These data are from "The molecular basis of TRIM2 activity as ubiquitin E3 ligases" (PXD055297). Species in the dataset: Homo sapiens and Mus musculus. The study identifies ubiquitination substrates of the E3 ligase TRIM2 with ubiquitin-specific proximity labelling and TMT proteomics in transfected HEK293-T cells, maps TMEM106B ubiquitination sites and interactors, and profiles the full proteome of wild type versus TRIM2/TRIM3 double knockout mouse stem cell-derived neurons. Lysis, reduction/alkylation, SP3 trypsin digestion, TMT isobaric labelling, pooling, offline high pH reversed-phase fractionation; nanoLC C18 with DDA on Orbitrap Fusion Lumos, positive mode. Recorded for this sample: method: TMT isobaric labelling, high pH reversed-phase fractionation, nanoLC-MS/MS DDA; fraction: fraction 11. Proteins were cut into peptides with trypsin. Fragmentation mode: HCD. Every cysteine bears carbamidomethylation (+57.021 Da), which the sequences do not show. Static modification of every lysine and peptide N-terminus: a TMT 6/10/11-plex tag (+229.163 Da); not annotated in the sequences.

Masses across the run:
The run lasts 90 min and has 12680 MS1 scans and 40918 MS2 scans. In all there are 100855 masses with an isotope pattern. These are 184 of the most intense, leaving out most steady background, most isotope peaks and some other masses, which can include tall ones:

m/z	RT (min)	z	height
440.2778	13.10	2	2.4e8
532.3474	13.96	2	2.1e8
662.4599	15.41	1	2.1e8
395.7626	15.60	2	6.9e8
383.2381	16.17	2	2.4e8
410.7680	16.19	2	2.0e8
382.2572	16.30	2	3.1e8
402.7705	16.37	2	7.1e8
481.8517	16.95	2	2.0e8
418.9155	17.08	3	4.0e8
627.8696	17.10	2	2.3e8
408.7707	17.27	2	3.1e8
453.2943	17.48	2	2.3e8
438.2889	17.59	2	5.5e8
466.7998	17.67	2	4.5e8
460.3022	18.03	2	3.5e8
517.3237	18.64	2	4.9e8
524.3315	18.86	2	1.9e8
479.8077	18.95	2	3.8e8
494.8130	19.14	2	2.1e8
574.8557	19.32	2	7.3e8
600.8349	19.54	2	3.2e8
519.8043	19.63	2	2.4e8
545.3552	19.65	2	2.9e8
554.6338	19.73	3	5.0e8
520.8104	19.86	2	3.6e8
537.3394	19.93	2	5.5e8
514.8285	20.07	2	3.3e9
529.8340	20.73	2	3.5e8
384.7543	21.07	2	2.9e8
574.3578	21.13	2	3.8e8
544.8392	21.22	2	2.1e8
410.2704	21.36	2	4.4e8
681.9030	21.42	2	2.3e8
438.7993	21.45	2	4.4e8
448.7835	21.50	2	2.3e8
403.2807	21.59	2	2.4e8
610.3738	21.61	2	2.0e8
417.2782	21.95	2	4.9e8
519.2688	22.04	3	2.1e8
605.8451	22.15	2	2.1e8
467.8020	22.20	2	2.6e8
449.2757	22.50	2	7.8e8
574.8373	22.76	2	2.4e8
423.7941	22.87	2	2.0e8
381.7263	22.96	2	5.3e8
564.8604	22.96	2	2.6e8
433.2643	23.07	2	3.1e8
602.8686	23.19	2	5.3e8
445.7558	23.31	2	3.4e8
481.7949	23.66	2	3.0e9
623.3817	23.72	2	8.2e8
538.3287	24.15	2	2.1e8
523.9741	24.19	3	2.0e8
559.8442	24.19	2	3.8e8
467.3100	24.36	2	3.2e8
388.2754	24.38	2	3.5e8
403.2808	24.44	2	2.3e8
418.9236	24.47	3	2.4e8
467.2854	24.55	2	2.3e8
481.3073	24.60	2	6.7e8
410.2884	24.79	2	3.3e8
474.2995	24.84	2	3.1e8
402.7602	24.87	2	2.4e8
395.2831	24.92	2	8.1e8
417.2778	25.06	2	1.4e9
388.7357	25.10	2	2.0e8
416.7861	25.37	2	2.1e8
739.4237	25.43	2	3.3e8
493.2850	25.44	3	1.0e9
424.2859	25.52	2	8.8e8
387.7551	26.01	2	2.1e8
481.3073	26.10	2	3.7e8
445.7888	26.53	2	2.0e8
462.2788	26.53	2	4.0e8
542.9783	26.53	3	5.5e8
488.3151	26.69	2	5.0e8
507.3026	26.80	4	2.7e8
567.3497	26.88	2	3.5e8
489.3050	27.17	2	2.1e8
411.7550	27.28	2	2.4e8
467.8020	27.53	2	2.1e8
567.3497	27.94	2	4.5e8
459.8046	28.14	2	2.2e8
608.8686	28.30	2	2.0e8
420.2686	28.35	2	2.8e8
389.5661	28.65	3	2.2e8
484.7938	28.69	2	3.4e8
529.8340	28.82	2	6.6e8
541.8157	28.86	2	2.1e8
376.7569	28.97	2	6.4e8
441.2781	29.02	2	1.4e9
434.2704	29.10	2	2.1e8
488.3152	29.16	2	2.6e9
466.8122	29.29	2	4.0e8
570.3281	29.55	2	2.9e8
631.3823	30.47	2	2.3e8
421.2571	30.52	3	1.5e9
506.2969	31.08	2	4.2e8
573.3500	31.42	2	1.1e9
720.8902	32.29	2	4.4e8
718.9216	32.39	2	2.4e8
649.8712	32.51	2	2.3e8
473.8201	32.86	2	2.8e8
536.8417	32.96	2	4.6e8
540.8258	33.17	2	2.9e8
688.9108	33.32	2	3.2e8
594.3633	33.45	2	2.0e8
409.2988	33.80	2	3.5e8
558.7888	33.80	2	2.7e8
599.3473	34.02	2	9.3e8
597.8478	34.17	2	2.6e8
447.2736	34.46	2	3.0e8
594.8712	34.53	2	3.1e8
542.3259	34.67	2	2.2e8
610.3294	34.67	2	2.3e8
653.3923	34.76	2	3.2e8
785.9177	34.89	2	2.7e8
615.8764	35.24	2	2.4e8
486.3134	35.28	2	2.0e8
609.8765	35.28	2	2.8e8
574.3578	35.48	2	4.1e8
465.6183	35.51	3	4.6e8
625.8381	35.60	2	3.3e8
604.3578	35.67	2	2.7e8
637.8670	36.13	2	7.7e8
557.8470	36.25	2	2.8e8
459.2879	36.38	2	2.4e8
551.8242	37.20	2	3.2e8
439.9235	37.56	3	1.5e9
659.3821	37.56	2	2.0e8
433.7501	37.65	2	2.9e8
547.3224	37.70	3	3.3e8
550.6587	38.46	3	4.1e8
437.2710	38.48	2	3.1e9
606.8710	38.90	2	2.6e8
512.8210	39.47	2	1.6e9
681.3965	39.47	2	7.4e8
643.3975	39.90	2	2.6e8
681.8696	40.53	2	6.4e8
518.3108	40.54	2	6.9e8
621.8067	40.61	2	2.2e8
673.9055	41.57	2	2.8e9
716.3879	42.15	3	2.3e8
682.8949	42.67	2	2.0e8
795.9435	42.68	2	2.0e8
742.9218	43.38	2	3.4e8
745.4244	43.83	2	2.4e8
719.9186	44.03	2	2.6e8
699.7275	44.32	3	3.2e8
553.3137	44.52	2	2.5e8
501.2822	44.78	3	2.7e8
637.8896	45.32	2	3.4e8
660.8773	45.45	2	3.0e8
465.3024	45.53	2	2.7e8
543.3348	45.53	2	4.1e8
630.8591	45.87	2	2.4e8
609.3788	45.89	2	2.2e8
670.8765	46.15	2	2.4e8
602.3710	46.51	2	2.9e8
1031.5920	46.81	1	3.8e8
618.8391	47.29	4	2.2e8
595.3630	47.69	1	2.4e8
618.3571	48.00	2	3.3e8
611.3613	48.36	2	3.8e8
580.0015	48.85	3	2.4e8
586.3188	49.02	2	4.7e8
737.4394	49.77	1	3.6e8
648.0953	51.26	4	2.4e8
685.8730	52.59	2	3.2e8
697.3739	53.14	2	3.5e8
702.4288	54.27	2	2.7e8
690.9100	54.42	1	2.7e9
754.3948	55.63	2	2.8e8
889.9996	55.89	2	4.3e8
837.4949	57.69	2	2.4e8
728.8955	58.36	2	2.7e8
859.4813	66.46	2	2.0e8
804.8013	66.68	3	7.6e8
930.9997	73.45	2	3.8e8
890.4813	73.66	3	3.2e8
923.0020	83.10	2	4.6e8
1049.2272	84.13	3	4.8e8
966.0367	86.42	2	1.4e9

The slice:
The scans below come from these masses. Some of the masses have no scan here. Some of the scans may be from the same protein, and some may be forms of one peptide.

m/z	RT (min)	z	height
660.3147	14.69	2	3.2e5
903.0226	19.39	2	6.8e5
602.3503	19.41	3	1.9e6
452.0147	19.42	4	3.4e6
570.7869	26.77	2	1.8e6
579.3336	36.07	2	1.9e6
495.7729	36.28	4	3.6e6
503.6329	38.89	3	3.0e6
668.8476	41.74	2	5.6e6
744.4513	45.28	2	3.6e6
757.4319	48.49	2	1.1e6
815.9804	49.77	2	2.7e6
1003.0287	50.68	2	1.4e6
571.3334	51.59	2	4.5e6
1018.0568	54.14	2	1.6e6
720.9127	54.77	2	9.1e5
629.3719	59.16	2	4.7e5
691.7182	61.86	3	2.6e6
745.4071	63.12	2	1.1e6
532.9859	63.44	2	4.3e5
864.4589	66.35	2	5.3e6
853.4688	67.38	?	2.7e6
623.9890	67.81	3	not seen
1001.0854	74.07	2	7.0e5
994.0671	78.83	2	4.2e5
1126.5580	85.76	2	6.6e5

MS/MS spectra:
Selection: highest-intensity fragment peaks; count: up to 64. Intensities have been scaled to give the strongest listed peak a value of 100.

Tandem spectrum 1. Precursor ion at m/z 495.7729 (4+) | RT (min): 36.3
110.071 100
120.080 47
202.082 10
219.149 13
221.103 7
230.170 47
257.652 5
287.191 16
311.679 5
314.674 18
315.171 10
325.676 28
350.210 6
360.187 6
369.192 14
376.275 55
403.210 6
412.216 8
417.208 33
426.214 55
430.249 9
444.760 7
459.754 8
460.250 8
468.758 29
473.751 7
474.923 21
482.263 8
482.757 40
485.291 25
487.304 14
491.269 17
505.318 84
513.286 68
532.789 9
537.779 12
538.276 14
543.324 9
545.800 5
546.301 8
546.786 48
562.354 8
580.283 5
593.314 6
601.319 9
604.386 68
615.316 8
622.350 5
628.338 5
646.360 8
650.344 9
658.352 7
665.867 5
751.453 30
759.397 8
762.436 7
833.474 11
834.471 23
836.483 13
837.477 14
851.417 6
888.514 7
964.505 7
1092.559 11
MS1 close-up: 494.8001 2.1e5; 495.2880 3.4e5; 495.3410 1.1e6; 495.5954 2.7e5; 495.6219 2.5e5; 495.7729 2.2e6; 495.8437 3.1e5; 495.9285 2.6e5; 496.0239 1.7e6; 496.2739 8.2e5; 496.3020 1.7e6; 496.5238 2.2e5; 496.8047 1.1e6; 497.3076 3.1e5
Assigned peaks:
- immonium H, 110.07
- immonium F, 120.08
- SN internal, 202.08
- intact tag, 230.17
- b1, 287.19
- b4++, 325.68
- b5-H2O++, 360.19
- b5++, 369.19
- y1, 376.28
- b6-H2O++, 417.21
- b6++, 426.21
- y5++, 444.76
- b7-H2O++, 473.75
- b7++, 482.76
- a3, 485.29
- y2-H2O, 487.30
- precursor-H2O++++, 491.27
- y2, 505.32
- b3, 513.29
- b8-H2O++, 537.78
- b8-NH3++, 538.28
- b8++, 546.79
- y3, 604.39
- b9++, 615.32
- y8++, 622.35
- b4, 650.34
- y9++, 665.87
- y4, 751.45
- b6, 851.42
- y5, 888.51
- b7, 964.51
- b8, 1092.56
Plausible peptides:
#1 GPEHSNIQHFVEK - 0.99
Source protein: Protein AF-9 (Mllt3, A2AM29)

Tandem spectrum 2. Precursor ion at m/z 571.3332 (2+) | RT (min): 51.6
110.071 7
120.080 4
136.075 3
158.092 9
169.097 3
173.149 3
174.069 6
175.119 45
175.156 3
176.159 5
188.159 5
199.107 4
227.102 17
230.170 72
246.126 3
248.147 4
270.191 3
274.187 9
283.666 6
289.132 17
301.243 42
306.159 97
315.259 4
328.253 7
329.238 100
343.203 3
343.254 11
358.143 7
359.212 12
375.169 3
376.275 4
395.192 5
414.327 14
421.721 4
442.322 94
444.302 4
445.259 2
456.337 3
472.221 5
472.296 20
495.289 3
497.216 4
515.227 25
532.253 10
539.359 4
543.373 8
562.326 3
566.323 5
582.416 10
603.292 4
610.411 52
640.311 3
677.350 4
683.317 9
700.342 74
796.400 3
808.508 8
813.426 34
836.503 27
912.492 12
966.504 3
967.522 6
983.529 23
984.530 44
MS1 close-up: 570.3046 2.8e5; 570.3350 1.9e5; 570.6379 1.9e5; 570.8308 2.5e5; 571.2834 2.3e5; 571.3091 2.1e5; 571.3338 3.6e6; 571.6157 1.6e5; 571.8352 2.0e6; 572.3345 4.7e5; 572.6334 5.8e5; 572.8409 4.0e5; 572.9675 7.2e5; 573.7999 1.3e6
Assigned peaks:
- y1-NH3, 158.09
- PA internal, 169.10
- y1, 175.12
- PE-CO internal, 199.11
- PE internal, 227.10
- intact tag, 230.17
- y2-NH3, 289.13
- a1, 301.24
- y2, 306.16
- b1, 329.24
- PEM internal, 358.14
- PAPE internal, 395.19
- a2, 414.33
- b2, 442.32
- y4-NH3, 515.23
- y4, 532.25
- precursor-H2O++, 562.33
- a4, 582.42
- y5, 603.29
- b4, 610.41
- y6-NH3, 683.32
- y6, 700.34
- y7-NH3, 796.40
- a6, 808.51
- y7, 813.43
- b6, 836.50
Plausible peptides:
#1 VIPAPEMR - 0.99
Source protein: Insulin-like growth factor-binding protein 5 (Igfbp5, Q07079)

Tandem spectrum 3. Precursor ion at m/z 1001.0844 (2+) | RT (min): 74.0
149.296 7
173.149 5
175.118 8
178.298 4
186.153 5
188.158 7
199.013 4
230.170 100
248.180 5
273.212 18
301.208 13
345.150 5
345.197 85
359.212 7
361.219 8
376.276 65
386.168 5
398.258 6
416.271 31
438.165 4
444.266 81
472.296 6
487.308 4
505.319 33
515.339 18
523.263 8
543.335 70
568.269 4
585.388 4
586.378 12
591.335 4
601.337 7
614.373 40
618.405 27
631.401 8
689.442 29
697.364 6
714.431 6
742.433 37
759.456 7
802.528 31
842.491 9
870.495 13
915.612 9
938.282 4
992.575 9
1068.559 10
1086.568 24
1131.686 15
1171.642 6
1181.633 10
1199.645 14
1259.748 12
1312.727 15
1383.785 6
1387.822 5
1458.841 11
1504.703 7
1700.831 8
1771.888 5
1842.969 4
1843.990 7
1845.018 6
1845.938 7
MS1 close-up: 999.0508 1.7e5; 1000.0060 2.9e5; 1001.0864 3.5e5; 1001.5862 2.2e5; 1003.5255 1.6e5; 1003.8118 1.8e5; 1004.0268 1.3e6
Assigned peaks:
- intact tag, 230.17
- b1, 345.20
- y1, 376.28
- QQE internal, 386.17
- a2, 416.27
- b2, 444.27
- y2-H2O, 487.31
- y2, 505.32
- a3, 515.34
- b3, 543.34
- a4, 586.38
- b4, 614.37
- y3, 618.41
- y4, 689.44
- b5, 742.43
- y5, 802.53
- a6, 842.49
- b6, 870.50
- y6, 915.61
- precursor-NH3++, 992.58
- b8-H2O, 1068.56
- b8, 1086.57
- y8, 1131.69
- b9-H2O, 1181.63
- b9, 1199.65
- y9, 1259.75
- b10, 1312.73
- b11, 1383.79
- y11, 1458.84
Plausible peptides:
#1 DVVAQQESILALEK - 0.99
Source protein: Transcription initiation factor TFIID subunit 2 (Taf2, Q8C176)

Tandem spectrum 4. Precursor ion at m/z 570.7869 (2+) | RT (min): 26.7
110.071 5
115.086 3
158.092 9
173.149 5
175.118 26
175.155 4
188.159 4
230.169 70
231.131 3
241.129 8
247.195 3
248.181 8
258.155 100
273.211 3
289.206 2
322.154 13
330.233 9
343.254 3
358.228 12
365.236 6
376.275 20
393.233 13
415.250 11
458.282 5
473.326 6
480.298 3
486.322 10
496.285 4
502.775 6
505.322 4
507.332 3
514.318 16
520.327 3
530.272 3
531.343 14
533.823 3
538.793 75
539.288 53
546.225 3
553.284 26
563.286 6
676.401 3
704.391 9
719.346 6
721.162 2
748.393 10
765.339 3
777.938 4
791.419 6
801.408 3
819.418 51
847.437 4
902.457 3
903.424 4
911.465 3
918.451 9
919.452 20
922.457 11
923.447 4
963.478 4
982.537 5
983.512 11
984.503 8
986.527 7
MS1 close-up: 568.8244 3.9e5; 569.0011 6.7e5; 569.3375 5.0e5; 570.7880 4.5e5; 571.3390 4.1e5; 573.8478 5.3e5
Assigned peaks: none
Plausible peptides: no confident match

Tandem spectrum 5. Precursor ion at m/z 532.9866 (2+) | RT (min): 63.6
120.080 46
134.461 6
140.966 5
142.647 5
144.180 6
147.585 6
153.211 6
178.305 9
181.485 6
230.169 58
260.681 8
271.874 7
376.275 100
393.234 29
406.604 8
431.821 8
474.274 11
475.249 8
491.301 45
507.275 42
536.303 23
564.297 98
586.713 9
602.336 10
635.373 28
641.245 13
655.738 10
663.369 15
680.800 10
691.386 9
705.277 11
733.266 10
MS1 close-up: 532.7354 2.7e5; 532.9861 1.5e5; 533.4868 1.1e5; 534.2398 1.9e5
Assigned peaks: none
Plausible peptides: no peptide assigned

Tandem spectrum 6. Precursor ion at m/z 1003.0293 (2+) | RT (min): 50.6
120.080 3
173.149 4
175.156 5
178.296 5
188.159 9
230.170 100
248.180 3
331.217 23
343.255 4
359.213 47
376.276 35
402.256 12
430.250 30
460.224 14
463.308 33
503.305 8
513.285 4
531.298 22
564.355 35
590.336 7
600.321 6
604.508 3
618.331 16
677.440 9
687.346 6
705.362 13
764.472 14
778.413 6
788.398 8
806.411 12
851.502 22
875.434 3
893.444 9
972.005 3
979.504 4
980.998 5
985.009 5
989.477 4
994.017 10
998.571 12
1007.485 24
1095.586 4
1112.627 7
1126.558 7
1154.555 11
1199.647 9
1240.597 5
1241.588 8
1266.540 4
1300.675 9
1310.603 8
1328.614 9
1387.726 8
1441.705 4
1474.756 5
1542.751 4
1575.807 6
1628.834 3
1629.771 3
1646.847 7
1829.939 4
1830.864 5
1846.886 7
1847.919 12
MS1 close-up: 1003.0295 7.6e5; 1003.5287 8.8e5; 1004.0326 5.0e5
Assigned peaks:
- immonium F, 120.08
- intact tag, 230.17
- a1, 331.22
- b1, 359.21
- y1, 376.28
- a2, 402.26
- b2, 430.25
- y2, 463.31
- a3, 503.31
- b3-H2O, 513.29
- b3, 531.30
- y3, 564.36
- a4, 590.34
- y9++, 600.32
- b4, 618.33
- y4, 677.44
- b5-H2O, 687.35
- b5, 705.36
- y5, 764.47
- a6, 778.41
- y13++, 788.40
- b6, 806.41
- y6, 851.50
- b7-H2O, 875.43
- b7, 893.44
- b8-H2O, 989.48
- precursor-H2O++, 994.02
- y7, 998.57
- b8, 1007.49
- y8-NH3, 1095.59
- y8, 1112.63
- a9, 1126.56
- b9, 1154.56
- y9, 1199.65
- b10, 1241.59
- b11-H2O, 1310.60
- b11, 1328.61
- y11, 1387.73
- b12, 1441.71
- y12, 1474.76
- b13, 1542.75
- y13, 1575.81
- y14-H2O, 1628.83
- b14, 1629.77
- y14, 1646.85
Plausible peptides:
#1 EATSSTSNFSSLTSK - 0.99
Source protein: Chromodomain-helicase-DNA-binding protein 7 (Chd7, A2AJK6)

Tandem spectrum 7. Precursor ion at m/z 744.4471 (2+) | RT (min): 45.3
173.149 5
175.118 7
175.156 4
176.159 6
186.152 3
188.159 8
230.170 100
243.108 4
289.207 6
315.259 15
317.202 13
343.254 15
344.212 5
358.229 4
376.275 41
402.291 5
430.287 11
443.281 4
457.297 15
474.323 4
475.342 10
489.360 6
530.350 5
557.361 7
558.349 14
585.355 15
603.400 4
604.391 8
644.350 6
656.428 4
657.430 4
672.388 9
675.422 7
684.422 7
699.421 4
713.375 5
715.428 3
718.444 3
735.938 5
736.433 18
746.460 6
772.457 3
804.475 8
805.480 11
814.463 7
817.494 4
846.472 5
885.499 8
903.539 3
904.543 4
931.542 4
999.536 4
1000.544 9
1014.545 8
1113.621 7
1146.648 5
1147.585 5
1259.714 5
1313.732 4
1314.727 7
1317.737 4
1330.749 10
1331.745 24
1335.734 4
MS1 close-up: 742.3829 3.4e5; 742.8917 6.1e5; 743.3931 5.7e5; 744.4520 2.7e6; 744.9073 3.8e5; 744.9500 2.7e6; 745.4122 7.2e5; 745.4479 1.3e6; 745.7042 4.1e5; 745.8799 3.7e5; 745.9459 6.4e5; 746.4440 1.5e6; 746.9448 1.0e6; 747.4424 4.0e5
Assigned peaks:
- intact tag, 230.17
- a1, 315.26
- b1, 343.25
- y1, 376.28
- b2, 457.30
- y2, 489.36
- a3, 557.36
- b3, 585.36
- y3, 603.40
- a4, 656.43
- b4, 684.42
- precursor-NH3++, 735.94
- y5, 804.48
- b6, 885.50
- y6, 903.54
- b7, 999.54
Plausible peptides:
#1 LNQVSNNIK - 0.90
Source protein: Very-long-chain 3-oxoacyl-CoA reductase (Hsd17b12, O70503)
Probably mixed in: SLQNAAAEVK/2 at m/z 744.94, with b2 430.29, y2 475.34, b4 672.39, y4 675.42, y5 746.46, b6 814.46, y6 817.49, y7 931.54, b8 1014.55

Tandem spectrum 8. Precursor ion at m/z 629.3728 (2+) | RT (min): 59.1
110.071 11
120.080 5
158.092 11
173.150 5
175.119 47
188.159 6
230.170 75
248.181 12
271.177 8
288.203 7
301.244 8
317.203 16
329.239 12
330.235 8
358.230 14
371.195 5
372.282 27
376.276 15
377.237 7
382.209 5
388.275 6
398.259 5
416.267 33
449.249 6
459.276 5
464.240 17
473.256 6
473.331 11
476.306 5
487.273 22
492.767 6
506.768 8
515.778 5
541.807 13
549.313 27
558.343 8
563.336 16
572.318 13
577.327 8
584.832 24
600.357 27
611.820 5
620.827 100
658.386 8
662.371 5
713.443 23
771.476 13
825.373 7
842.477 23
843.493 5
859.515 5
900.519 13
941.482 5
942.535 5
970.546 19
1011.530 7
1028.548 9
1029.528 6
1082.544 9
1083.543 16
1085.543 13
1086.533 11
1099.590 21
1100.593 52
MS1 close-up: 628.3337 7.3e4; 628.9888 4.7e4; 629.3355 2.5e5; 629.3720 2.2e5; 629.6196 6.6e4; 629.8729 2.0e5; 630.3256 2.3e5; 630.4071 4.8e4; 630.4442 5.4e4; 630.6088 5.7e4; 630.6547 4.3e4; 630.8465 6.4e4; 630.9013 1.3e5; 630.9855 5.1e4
Assigned peaks:
- y1-NH3, 158.09
- y1, 175.12
- intact tag, 230.17
- y2-NH3, 271.18
- y2, 288.20
- a1, 330.24
- b1, 358.23
- LEQ internal, 371.20
- y6-H2O++, 377.24
- y3, 416.27
- a2, 459.28
- b2, 487.27
- b3, 600.36
- y5, 658.39
- b4, 713.44
- y6, 771.48
- b5, 842.48
- y7, 900.52
- b6, 970.55
Plausible peptides:
#1 QELLEQLR - 0.99
Source protein: Rootletin (Crocc, Q8CJ40)

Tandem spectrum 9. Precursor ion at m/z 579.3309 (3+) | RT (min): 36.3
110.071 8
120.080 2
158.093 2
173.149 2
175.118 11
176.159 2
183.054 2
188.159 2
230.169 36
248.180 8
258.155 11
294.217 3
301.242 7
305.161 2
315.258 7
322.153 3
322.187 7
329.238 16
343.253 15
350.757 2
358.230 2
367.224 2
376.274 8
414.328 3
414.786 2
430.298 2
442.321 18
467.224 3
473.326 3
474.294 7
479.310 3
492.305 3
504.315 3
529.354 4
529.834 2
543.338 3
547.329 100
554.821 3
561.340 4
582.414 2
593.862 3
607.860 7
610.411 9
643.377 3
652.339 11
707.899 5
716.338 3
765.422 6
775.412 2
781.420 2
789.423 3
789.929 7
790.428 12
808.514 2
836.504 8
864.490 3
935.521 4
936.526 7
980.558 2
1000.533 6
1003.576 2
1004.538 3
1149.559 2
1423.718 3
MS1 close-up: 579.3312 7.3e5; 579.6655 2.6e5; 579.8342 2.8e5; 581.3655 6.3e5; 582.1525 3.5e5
Assigned peaks:
- immonium F, 120.08
- y1-NH3, 158.09
- y1, 175.12
- intact tag, 230.17
- b1++, 294.22
- y2-NH3, 305.16
- y2, 322.19
- b2++, 350.76
- b3++, 414.79
- b4++, 479.31
- b5++, 543.34
- b6++, 607.86
- b7++, 643.38
- b8++, 707.90
- y9, 1149.56
Plausible peptides:
#1 KLQEQEAEFR - 0.90
Source protein: Rootletin (Crocc, Q8CJ40)

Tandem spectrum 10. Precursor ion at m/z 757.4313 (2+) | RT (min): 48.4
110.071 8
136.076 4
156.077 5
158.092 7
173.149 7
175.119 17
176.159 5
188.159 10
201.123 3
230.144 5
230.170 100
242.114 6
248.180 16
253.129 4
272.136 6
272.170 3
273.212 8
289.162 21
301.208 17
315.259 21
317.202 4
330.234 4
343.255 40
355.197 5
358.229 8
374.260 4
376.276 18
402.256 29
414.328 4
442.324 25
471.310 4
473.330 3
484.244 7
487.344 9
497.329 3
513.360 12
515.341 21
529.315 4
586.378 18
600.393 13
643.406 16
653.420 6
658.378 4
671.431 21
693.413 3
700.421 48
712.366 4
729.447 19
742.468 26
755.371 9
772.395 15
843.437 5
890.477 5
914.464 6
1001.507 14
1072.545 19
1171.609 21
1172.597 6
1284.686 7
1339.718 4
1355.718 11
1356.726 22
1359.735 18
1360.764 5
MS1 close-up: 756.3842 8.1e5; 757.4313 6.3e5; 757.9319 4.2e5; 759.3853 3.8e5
Assigned peaks:
- y1-NH3, 158.09
- y1, 175.12
- intact tag, 230.17
- PGS internal, 242.11
- y3-NH3, 272.14
- y3, 289.16
- a1, 315.26
- b1, 343.26
- PGSL internal, 355.20
- a2, 414.33
- b2, 442.32
- PGSLE internal, 484.24
- b3, 513.36
- b4, 600.39
- b5-H2O, 653.42
- b5, 671.43
- b6, 742.47
- y8-NH3, 755.37
- y8, 772.40
- y9, 843.44
- y10, 914.46
- y11, 1001.51
- y12, 1072.55
- y13, 1171.61
Plausible peptides:
#1 LVASAAPGSLEGGR - 0.99
Source protein: Synapse differentiation-inducing gene protein 1 (Syndig1, A2ANU3)

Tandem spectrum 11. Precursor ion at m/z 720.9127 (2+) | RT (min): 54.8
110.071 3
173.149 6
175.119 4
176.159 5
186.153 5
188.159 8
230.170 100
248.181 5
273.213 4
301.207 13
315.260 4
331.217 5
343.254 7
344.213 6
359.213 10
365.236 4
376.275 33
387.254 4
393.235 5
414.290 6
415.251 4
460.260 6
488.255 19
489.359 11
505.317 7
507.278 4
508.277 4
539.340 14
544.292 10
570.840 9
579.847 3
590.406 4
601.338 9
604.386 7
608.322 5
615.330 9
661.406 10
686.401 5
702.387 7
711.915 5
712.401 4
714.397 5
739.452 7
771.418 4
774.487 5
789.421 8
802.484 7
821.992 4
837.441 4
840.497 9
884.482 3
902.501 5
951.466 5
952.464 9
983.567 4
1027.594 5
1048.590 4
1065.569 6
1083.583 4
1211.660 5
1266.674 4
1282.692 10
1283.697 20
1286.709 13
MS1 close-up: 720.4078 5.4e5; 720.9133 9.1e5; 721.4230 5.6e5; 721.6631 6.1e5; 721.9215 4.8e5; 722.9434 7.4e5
Assigned peaks: none
Plausible peptides: not identified

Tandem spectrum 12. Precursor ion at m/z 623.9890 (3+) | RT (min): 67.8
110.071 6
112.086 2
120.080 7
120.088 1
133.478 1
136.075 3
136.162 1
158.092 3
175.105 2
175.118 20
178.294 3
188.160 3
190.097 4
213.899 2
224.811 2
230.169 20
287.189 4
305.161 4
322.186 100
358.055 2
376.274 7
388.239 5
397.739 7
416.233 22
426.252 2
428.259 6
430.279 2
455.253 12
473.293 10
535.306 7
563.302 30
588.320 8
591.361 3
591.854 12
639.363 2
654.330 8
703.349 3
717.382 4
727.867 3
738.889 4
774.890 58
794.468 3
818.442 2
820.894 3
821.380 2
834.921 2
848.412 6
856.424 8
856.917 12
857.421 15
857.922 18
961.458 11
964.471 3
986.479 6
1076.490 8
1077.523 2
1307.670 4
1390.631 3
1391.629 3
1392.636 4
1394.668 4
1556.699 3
Assigned peaks:
- immonium R-NH3, 112.09
- immonium F, 120.08
- y1-NH3, 158.09
- y1, 175.12
- intact tag, 230.17
- b1, 287.19
- y2-NH3, 305.16
- y2, 322.19
- a2, 388.24
- y4++, 397.74
- b2, 416.23
- y5++, 455.25
- DK internal, 473.29
- a3, 535.31
- b3, 563.30
- DDK internal, 588.32
- y8++, 654.33
- DDKD internal, 703.35
- b8++, 717.38
- y9++, 727.87
- b9++, 774.89
- y4, 794.47
- b10++, 848.41
- b6, 961.46
- PWDDKD internal, 986.48
- b7, 1076.49
- y8, 1307.67
Plausible peptides:
#1 GEFPWDDKDFR - 0.99
Source protein: Mitochondrial inner membrane m-AAA protease component AFG3L1 (Afg3l1, Q920A7)

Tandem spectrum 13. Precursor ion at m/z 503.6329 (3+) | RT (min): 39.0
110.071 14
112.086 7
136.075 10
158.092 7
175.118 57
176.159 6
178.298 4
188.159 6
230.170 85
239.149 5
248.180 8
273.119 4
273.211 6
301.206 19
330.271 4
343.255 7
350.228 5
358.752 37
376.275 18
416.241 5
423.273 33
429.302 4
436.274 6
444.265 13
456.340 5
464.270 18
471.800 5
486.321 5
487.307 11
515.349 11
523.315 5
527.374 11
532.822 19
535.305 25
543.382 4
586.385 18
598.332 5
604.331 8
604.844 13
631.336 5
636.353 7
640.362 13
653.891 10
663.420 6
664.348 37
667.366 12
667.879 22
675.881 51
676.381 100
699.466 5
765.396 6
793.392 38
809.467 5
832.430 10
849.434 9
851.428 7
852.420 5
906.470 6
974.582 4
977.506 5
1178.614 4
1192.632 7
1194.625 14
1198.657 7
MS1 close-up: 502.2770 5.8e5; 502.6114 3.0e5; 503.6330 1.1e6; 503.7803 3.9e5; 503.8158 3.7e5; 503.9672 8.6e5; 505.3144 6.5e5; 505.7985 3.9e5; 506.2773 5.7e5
Assigned peaks:
- immonium R-NH3, 112.09
- immonium Y, 136.08
- y1-NH3, 158.09
- y1, 175.12
- intact tag, 230.17
- a1, 273.21
- b1, 301.21
- y4++, 358.75
- y5++, 423.27
- AK internal, 429.30
- a2, 436.27
- b2, 464.27
- y2-NH3, 515.35
- y7++, 523.32
- b3, 535.31
- y3-NH3, 586.39
- y8++, 604.84
- a4, 636.35
- b4, 664.35
- y4-NH3, 699.47
- a5, 765.40
- b5, 793.39
- b6, 906.47
- y6, 974.58
- b7, 977.51
Plausible peptides:
#1 AYAEELAKR - 0.99
Source protein: Very-long-chain 3-oxoacyl-CoA reductase (Hsd17b12, O70503)

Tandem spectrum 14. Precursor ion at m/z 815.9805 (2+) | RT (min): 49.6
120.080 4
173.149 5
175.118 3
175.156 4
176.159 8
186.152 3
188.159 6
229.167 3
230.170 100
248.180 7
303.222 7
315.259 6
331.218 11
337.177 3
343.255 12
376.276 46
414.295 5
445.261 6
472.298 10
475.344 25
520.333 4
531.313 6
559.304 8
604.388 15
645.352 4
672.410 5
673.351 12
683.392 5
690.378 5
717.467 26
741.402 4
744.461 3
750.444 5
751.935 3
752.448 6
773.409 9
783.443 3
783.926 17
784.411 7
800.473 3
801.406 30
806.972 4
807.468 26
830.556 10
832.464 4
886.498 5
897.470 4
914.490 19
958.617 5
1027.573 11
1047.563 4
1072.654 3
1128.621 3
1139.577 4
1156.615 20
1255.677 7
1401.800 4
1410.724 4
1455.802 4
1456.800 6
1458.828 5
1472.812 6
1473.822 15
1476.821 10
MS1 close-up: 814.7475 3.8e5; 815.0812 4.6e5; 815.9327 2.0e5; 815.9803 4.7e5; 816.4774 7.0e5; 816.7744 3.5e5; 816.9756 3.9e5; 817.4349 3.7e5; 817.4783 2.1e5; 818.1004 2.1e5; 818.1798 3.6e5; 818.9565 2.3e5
Assigned peaks:
- intact tag, 230.17
- a1, 303.22
- b1, 331.22
- y1, 376.28
- b2, 445.26
- y2, 475.34
- a3, 531.31
- b3, 559.30
- y3, 604.39
- a4, 645.35
- b4, 673.35
- y4, 717.47
- a5, 773.41
- b5, 801.41
- precursor-H2O++, 806.97
- precursor-NH3++, 807.47
- y5, 830.56
- a6, 886.50
- b6-NH3, 897.47
- b6, 914.49
- y6, 958.62
- b7, 1027.57
- y7, 1072.65
- a8, 1128.62
- b8, 1156.62
- b9, 1255.68
Plausible peptides:
#1 TNNNQILEVK - 0.99
Source protein: Protein AF-9 (Mllt3, A2AM29)

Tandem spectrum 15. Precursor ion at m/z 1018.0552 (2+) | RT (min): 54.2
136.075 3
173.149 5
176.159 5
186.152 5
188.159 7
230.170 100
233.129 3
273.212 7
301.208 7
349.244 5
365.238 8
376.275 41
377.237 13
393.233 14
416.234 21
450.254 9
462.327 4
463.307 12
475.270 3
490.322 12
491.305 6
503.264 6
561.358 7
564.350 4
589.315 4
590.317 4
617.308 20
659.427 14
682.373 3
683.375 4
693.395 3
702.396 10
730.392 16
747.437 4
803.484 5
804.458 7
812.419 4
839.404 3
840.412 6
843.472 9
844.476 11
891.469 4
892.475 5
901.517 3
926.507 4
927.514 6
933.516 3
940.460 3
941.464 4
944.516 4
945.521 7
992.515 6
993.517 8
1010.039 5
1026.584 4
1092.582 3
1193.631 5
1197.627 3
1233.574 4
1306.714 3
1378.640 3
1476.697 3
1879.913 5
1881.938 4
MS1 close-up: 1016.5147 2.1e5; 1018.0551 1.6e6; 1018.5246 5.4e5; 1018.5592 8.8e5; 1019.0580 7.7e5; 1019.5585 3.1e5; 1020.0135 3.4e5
Assigned peaks:
- intact tag, 230.17
- a1, 273.21
- b1, 301.21
- y1, 376.28
- b2, 416.23
- a3, 475.27
- y2, 491.31
- b3, 503.26
- a4, 589.32
- b4, 617.31
- a5, 702.40
- b5, 730.39
- b6, 843.47
- y6, 891.47
- y6 isotope, 892.48
- b7-H2O, 926.51
- b7, 944.52
- y7, 992.52
Plausible peptides:
#1 ADSNLLTVTSGQQDK - 0.99
Source protein: Protein AF-9 (Mllt3, A2AM29)

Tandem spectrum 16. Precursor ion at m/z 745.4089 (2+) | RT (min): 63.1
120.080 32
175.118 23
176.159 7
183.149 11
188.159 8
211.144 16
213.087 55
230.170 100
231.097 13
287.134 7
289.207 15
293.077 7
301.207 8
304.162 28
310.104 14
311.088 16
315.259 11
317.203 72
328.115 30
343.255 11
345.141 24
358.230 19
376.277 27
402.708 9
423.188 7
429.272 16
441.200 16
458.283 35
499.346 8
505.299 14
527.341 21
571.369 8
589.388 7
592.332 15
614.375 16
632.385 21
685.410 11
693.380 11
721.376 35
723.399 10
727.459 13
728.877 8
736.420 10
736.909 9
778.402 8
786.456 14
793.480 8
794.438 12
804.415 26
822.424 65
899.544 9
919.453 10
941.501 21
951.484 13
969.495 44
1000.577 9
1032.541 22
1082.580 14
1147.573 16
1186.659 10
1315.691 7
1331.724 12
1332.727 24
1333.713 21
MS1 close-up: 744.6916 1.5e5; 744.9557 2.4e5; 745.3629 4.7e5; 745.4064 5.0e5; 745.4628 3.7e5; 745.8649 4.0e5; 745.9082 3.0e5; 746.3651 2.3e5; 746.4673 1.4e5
Assigned peaks:
- y1, 175.12
- intact tag, 230.17
- y2-NH3, 287.13
- y2, 304.16
- a1, 315.26
- b1, 343.26
- b2, 458.28
- b3, 571.37
- b4, 685.41
- b5, 786.46
- b6, 899.54
- y8, 919.45
- b7, 1000.58
- y9, 1032.54
- y10, 1147.57
- b9, 1186.66
- b10, 1315.69
Plausible peptides:
#1 LDINTLTGEER - 0.99
Source protein: Chromodomain-helicase-DNA-binding protein 7 (Chd7, A2AJK6)

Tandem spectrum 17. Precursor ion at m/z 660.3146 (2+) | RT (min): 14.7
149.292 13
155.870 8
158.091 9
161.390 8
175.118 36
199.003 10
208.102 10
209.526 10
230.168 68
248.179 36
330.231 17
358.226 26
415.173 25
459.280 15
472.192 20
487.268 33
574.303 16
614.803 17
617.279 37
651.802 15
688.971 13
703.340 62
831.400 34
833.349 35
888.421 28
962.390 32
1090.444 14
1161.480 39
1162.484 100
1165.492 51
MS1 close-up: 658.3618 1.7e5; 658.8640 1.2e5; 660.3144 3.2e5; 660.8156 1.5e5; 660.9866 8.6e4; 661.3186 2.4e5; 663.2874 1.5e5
Assigned peaks:
- y1-NH3, 158.09
- y1, 175.12
- intact tag, 230.17
- a1, 330.23
- b1, 358.23
- y3-NH3, 415.17
- y4-NH3, 472.19
- b2, 487.27
- b3, 574.30
- y5, 617.28
- precursor-NH3++, 651.80
- b4, 703.34
- b5, 831.40
- y7, 833.35
- b6, 888.42
- y8, 962.39
Plausible peptides:
#1 QESEQGPCR - 0.99
Source protein: Insulin-like growth factor-binding protein 5 (Igfbp5, Q07079)

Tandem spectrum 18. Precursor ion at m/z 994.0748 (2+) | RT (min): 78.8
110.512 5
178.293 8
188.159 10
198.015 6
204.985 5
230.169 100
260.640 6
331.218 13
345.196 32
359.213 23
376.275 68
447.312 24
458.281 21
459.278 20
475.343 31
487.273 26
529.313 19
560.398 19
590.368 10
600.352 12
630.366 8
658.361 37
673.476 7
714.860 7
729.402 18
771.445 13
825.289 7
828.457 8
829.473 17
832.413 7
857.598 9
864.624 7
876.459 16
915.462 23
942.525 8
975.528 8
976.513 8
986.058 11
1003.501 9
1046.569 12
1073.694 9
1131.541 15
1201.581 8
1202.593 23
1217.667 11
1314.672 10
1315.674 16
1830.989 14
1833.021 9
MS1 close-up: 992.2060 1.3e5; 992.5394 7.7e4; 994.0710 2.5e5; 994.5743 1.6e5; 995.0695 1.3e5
Assigned peaks:
- intact tag, 230.17
- a1, 331.22
- b1, 359.21
- y1, 376.28
- y2, 447.31
- a2, 459.28
- b2, 487.27
- y3, 560.40
- b3, 600.35
- y4, 673.48
- b4, 729.40
- y6, 857.60
- b6, 915.46
- b9, 1201.58
- b10, 1314.67
- b10 isotope, 1315.67
Plausible peptides:
#1 EQLEADSQALLLAK - 0.99
Source protein: Rootletin (Crocc, Q8CJ40)

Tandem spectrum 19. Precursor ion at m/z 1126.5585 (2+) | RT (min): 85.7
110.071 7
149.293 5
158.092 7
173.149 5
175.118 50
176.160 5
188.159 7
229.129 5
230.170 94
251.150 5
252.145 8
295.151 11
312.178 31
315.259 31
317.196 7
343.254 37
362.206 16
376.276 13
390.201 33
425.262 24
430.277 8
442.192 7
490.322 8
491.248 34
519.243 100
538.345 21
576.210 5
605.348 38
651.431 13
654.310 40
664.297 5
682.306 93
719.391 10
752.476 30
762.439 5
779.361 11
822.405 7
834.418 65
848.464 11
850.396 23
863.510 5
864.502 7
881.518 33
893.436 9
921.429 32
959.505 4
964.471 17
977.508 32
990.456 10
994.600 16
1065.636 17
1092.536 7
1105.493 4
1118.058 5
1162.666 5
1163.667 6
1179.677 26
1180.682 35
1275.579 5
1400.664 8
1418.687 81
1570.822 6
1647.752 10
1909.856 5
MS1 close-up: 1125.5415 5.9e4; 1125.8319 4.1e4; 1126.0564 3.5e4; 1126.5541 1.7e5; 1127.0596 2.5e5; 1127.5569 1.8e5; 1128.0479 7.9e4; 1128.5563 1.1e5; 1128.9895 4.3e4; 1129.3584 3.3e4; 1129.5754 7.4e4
Assigned peaks:
- y1-NH3, 158.09
- y1, 175.12
- y2-NH3, 229.13
- intact tag, 230.17
- a1, 315.26
- y3, 317.20
- b1, 343.25
- y4, 430.28
- DPTQ internal, 442.19
- b2, 490.32
- b3, 605.35
- b4, 719.39
- b5, 834.42
- y8, 848.46
- y9-H2O, 959.51
- y9, 977.51
- y10, 1092.54
- y13, 1418.69
- y15, 1647.75
- y17, 1909.86
Plausible peptides:
#1 IFDNDPTQDEMSSLLAAR - 0.99
Source protein: Kalirin (Kalrn, A2CG49)

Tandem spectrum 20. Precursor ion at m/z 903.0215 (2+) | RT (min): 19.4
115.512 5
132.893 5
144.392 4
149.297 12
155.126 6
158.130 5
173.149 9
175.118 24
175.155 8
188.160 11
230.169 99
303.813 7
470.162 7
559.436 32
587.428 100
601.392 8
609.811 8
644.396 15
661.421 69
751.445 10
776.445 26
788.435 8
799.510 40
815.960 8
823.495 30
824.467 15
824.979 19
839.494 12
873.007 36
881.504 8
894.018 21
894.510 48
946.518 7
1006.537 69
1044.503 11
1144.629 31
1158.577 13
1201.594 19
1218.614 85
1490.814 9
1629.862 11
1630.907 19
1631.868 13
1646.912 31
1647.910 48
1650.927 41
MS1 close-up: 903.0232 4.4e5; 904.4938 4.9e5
Assigned peaks:
- y1, 175.12
- intact tag, 230.17
- a1, 559.44
- b1, 587.43
- y8++, 609.81
- y3-NH3, 644.40
- y3, 661.42
- b7++, 751.45
- y4, 776.45
- b3, 799.51
- b8++, 815.96
- precursor-H2O++, 894.02
- precursor-NH3++, 894.51
- y6, 1006.54
- b6, 1144.63
- y8-NH3, 1201.59
- y8, 1218.61
- b8, 1630.91
Plausible peptides:
#1 KPDTEDKER - 0.98
Source protein: Calcium uptake protein 1, mitochondrial (Micu1, Q8VCX5)

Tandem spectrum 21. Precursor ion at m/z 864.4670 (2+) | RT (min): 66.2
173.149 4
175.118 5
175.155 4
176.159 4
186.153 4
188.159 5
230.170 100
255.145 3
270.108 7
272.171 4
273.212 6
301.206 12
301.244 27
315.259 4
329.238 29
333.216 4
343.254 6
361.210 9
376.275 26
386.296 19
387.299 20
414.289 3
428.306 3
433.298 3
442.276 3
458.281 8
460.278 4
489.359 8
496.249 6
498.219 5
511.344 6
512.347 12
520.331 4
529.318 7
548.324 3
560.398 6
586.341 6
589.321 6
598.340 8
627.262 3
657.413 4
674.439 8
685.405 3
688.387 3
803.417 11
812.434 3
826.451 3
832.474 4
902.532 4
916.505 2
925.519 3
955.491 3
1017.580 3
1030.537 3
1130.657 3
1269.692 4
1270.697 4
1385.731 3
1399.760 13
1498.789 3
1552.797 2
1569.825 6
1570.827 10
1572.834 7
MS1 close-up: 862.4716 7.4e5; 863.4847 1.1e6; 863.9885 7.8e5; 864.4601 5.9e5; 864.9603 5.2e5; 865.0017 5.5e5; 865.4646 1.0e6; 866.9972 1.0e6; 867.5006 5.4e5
Assigned peaks:
- intact tag, 230.17
- a1, 333.22
- b1, 361.21
- y1, 376.28
- y2, 433.30
- b2, 460.28
- y3, 520.33
- b3, 589.32
- b4, 688.39
- b5, 803.42
- y5, 812.43
- b6, 916.51
- y6, 925.52
Plausible peptides:
#1 MVEVDIYESGK - 0.99
Source protein: Threonylcarbamoyladenosine tRNA methylthiotransferase (Cdkal1, Q91WE6)
Probably mixed in: AIDGVMFSEGDK/2 at m/z 863.96, with b2 414.29, b3 529.32, y3 548.32, b4 586.34, b5 685.41

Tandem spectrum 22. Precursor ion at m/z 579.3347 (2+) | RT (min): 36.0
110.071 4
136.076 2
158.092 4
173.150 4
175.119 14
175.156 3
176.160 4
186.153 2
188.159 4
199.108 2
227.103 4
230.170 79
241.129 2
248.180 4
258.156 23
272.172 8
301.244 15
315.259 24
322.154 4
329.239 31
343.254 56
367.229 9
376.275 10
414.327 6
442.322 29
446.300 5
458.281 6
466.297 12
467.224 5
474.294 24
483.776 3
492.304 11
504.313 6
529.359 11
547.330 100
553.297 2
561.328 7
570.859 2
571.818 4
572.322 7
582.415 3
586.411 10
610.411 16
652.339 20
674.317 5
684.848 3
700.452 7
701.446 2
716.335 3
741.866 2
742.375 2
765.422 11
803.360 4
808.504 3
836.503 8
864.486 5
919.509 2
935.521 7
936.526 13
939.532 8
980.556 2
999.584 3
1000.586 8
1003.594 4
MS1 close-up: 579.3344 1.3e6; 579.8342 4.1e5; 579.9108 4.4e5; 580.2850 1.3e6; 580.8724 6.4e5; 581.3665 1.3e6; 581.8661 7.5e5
Relative to scan 2, the neutral mass is about 16.00 Da heavier. Recurring here: scan 2's b1, b2, b4, b6 and y1. Moved by the same mass: scan 2's y2 to 322.15, y6 to 716.34.
Assigned peaks:
- y1-NH3, 158.09
- y1, 175.12
- intact tag, 230.17
- y2-CH4SO, 258.16
- a1, 301.24
- y2, 322.15
- b1, 329.24
- a2, 414.33
- b2, 442.32
- precursor-CH4SO++, 547.33
- a4, 582.42
- b4, 610.41
- y6-CH4SO, 652.34
- y6, 716.34
- y7-CH4SO, 765.42
- b6, 836.50
Plausible peptides:
#1 VIPAPEM[+15.9949]R - 0.90
Source protein: Insulin-like growth factor-binding protein 5 (Igfbp5, Q07079)

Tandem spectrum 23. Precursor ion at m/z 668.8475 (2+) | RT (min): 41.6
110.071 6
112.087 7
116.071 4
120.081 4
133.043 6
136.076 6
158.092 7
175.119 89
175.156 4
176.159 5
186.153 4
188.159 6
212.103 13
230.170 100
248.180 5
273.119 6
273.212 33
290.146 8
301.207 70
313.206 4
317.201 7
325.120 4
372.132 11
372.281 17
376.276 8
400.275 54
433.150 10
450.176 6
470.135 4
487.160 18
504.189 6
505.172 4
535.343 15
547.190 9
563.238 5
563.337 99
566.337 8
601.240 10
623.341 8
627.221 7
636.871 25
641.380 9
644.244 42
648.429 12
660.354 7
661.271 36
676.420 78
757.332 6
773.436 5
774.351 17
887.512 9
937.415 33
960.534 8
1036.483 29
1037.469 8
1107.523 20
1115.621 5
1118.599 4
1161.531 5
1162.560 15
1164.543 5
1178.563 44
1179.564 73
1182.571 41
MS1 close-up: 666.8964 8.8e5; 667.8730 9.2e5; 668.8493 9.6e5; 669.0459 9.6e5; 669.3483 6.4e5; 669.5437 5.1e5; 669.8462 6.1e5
Assigned peaks:
- immonium R-NH3, 112.09
- immonium C(cam), 133.04
- immonium Y, 136.08
- y1-NH3, 158.09
- y1, 175.12
- PN internal, 212.10
- intact tag, 230.17
- y2-NH3, 273.12
- a1, 273.21
- y2, 290.15
- b1, 301.21
- PNC internal, 372.13
- a2, 372.28
- b2, 400.28
- y3-NH3, 433.15
- y3, 450.18
- PNCD internal, 487.16
- a3, 535.34
- y4-NH3, 547.19
- b3, 563.34
- y5-NH3, 644.24
- a4, 648.43
- y5, 661.27
- b4, 676.42
- y6-NH3, 757.33
- y6, 774.35
- b6, 887.51
- y7, 937.42
- y8, 1036.48
- b8, 1162.56
Plausible peptides:
#1 AVYLPNCDR - 0.99
Source protein: Insulin-like growth factor-binding protein 5 (Igfbp5, Q07079)

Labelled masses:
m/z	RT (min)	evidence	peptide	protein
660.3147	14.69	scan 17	QESEQGPCR	Igfbp5
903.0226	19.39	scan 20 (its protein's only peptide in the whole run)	KPDTEDKER	Micu1 (rests on one peptide)
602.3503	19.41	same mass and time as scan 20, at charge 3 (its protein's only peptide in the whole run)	KPDTEDKER	Micu1 (rests on one peptide)
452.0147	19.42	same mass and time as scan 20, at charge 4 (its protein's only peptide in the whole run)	KPDTEDKER	Micu1 (rests on one peptide)
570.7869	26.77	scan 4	no label	-
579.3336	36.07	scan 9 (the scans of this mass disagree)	KLQEQEAEFR	Crocc
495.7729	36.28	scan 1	GPEHSNIQHFVEK	Mllt3
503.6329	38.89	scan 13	AYAEELAKR	Hsd17b12
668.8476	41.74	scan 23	AVYLPNCDR	Igfbp5
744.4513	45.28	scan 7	LNQVSNNIK	Hsd17b12
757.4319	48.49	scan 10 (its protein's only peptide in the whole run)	LVASAAPGSLEGGR	Syndig1 (rests on one peptide)
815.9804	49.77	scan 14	TNNNQILEVK	Mllt3
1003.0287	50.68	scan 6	EATSSTSNFSSLTSK	Chd7
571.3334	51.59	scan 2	VIPAPEMR	Igfbp5
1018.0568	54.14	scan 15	ADSNLLTVTSGQQDK	Mllt3
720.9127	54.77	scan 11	no label	-
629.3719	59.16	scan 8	QELLEQLR	Crocc
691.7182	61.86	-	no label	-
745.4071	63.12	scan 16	LDINTLTGEER	Chd7
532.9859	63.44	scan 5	no label	-
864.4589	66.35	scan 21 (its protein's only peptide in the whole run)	MVEVDIYESGK	Cdkal1 (rests on one peptide)
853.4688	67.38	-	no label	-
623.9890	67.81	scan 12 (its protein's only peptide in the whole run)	GEFPWDDKDFR	Afg3l1 (rests on one peptide)
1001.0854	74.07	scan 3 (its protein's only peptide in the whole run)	DVVAQQESILALEK	Taf2 (rests on one peptide)
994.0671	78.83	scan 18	EQLEADSQALLLAK	Crocc
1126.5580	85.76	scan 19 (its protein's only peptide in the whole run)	IFDNDPTQDEMSSLLAAR	Kalrn (rests on one peptide)

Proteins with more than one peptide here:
- Scans 1, 14 and 15: 3 peptides of Protein AF-9 (Mllt3, A2AM29). These scans cover residues 38-50, 265-279 and 474-483 of its 569 residues.
- Scans 2, 17, 22 and 23: 3 peptides of Insulin-like growth factor-binding protein 5 (Igfbp5, Q07079). These scans cover residues 176-192 and 212-220 of its 271 residues.
- Scans 6 and 16: 2 peptides of Chromodomain-helicase-DNA-binding protein 7 (Chd7, A2AJK6). These scans cover residues 2439-2453 and 2625-2635 of its 2986 residues.
- Scans 7 and 13: 2 peptides of Very-long-chain 3-oxoacyl-CoA reductase (Hsd17b12, O70503). These scans cover residues 65-73 and 87-95 of its 312 residues.
- Scans 8, 9 and 18: 3 peptides of Rootletin (Crocc, Q8CJ40). These scans cover residues 788-795, 929-942 and 1352-1361 of its 2009 residues.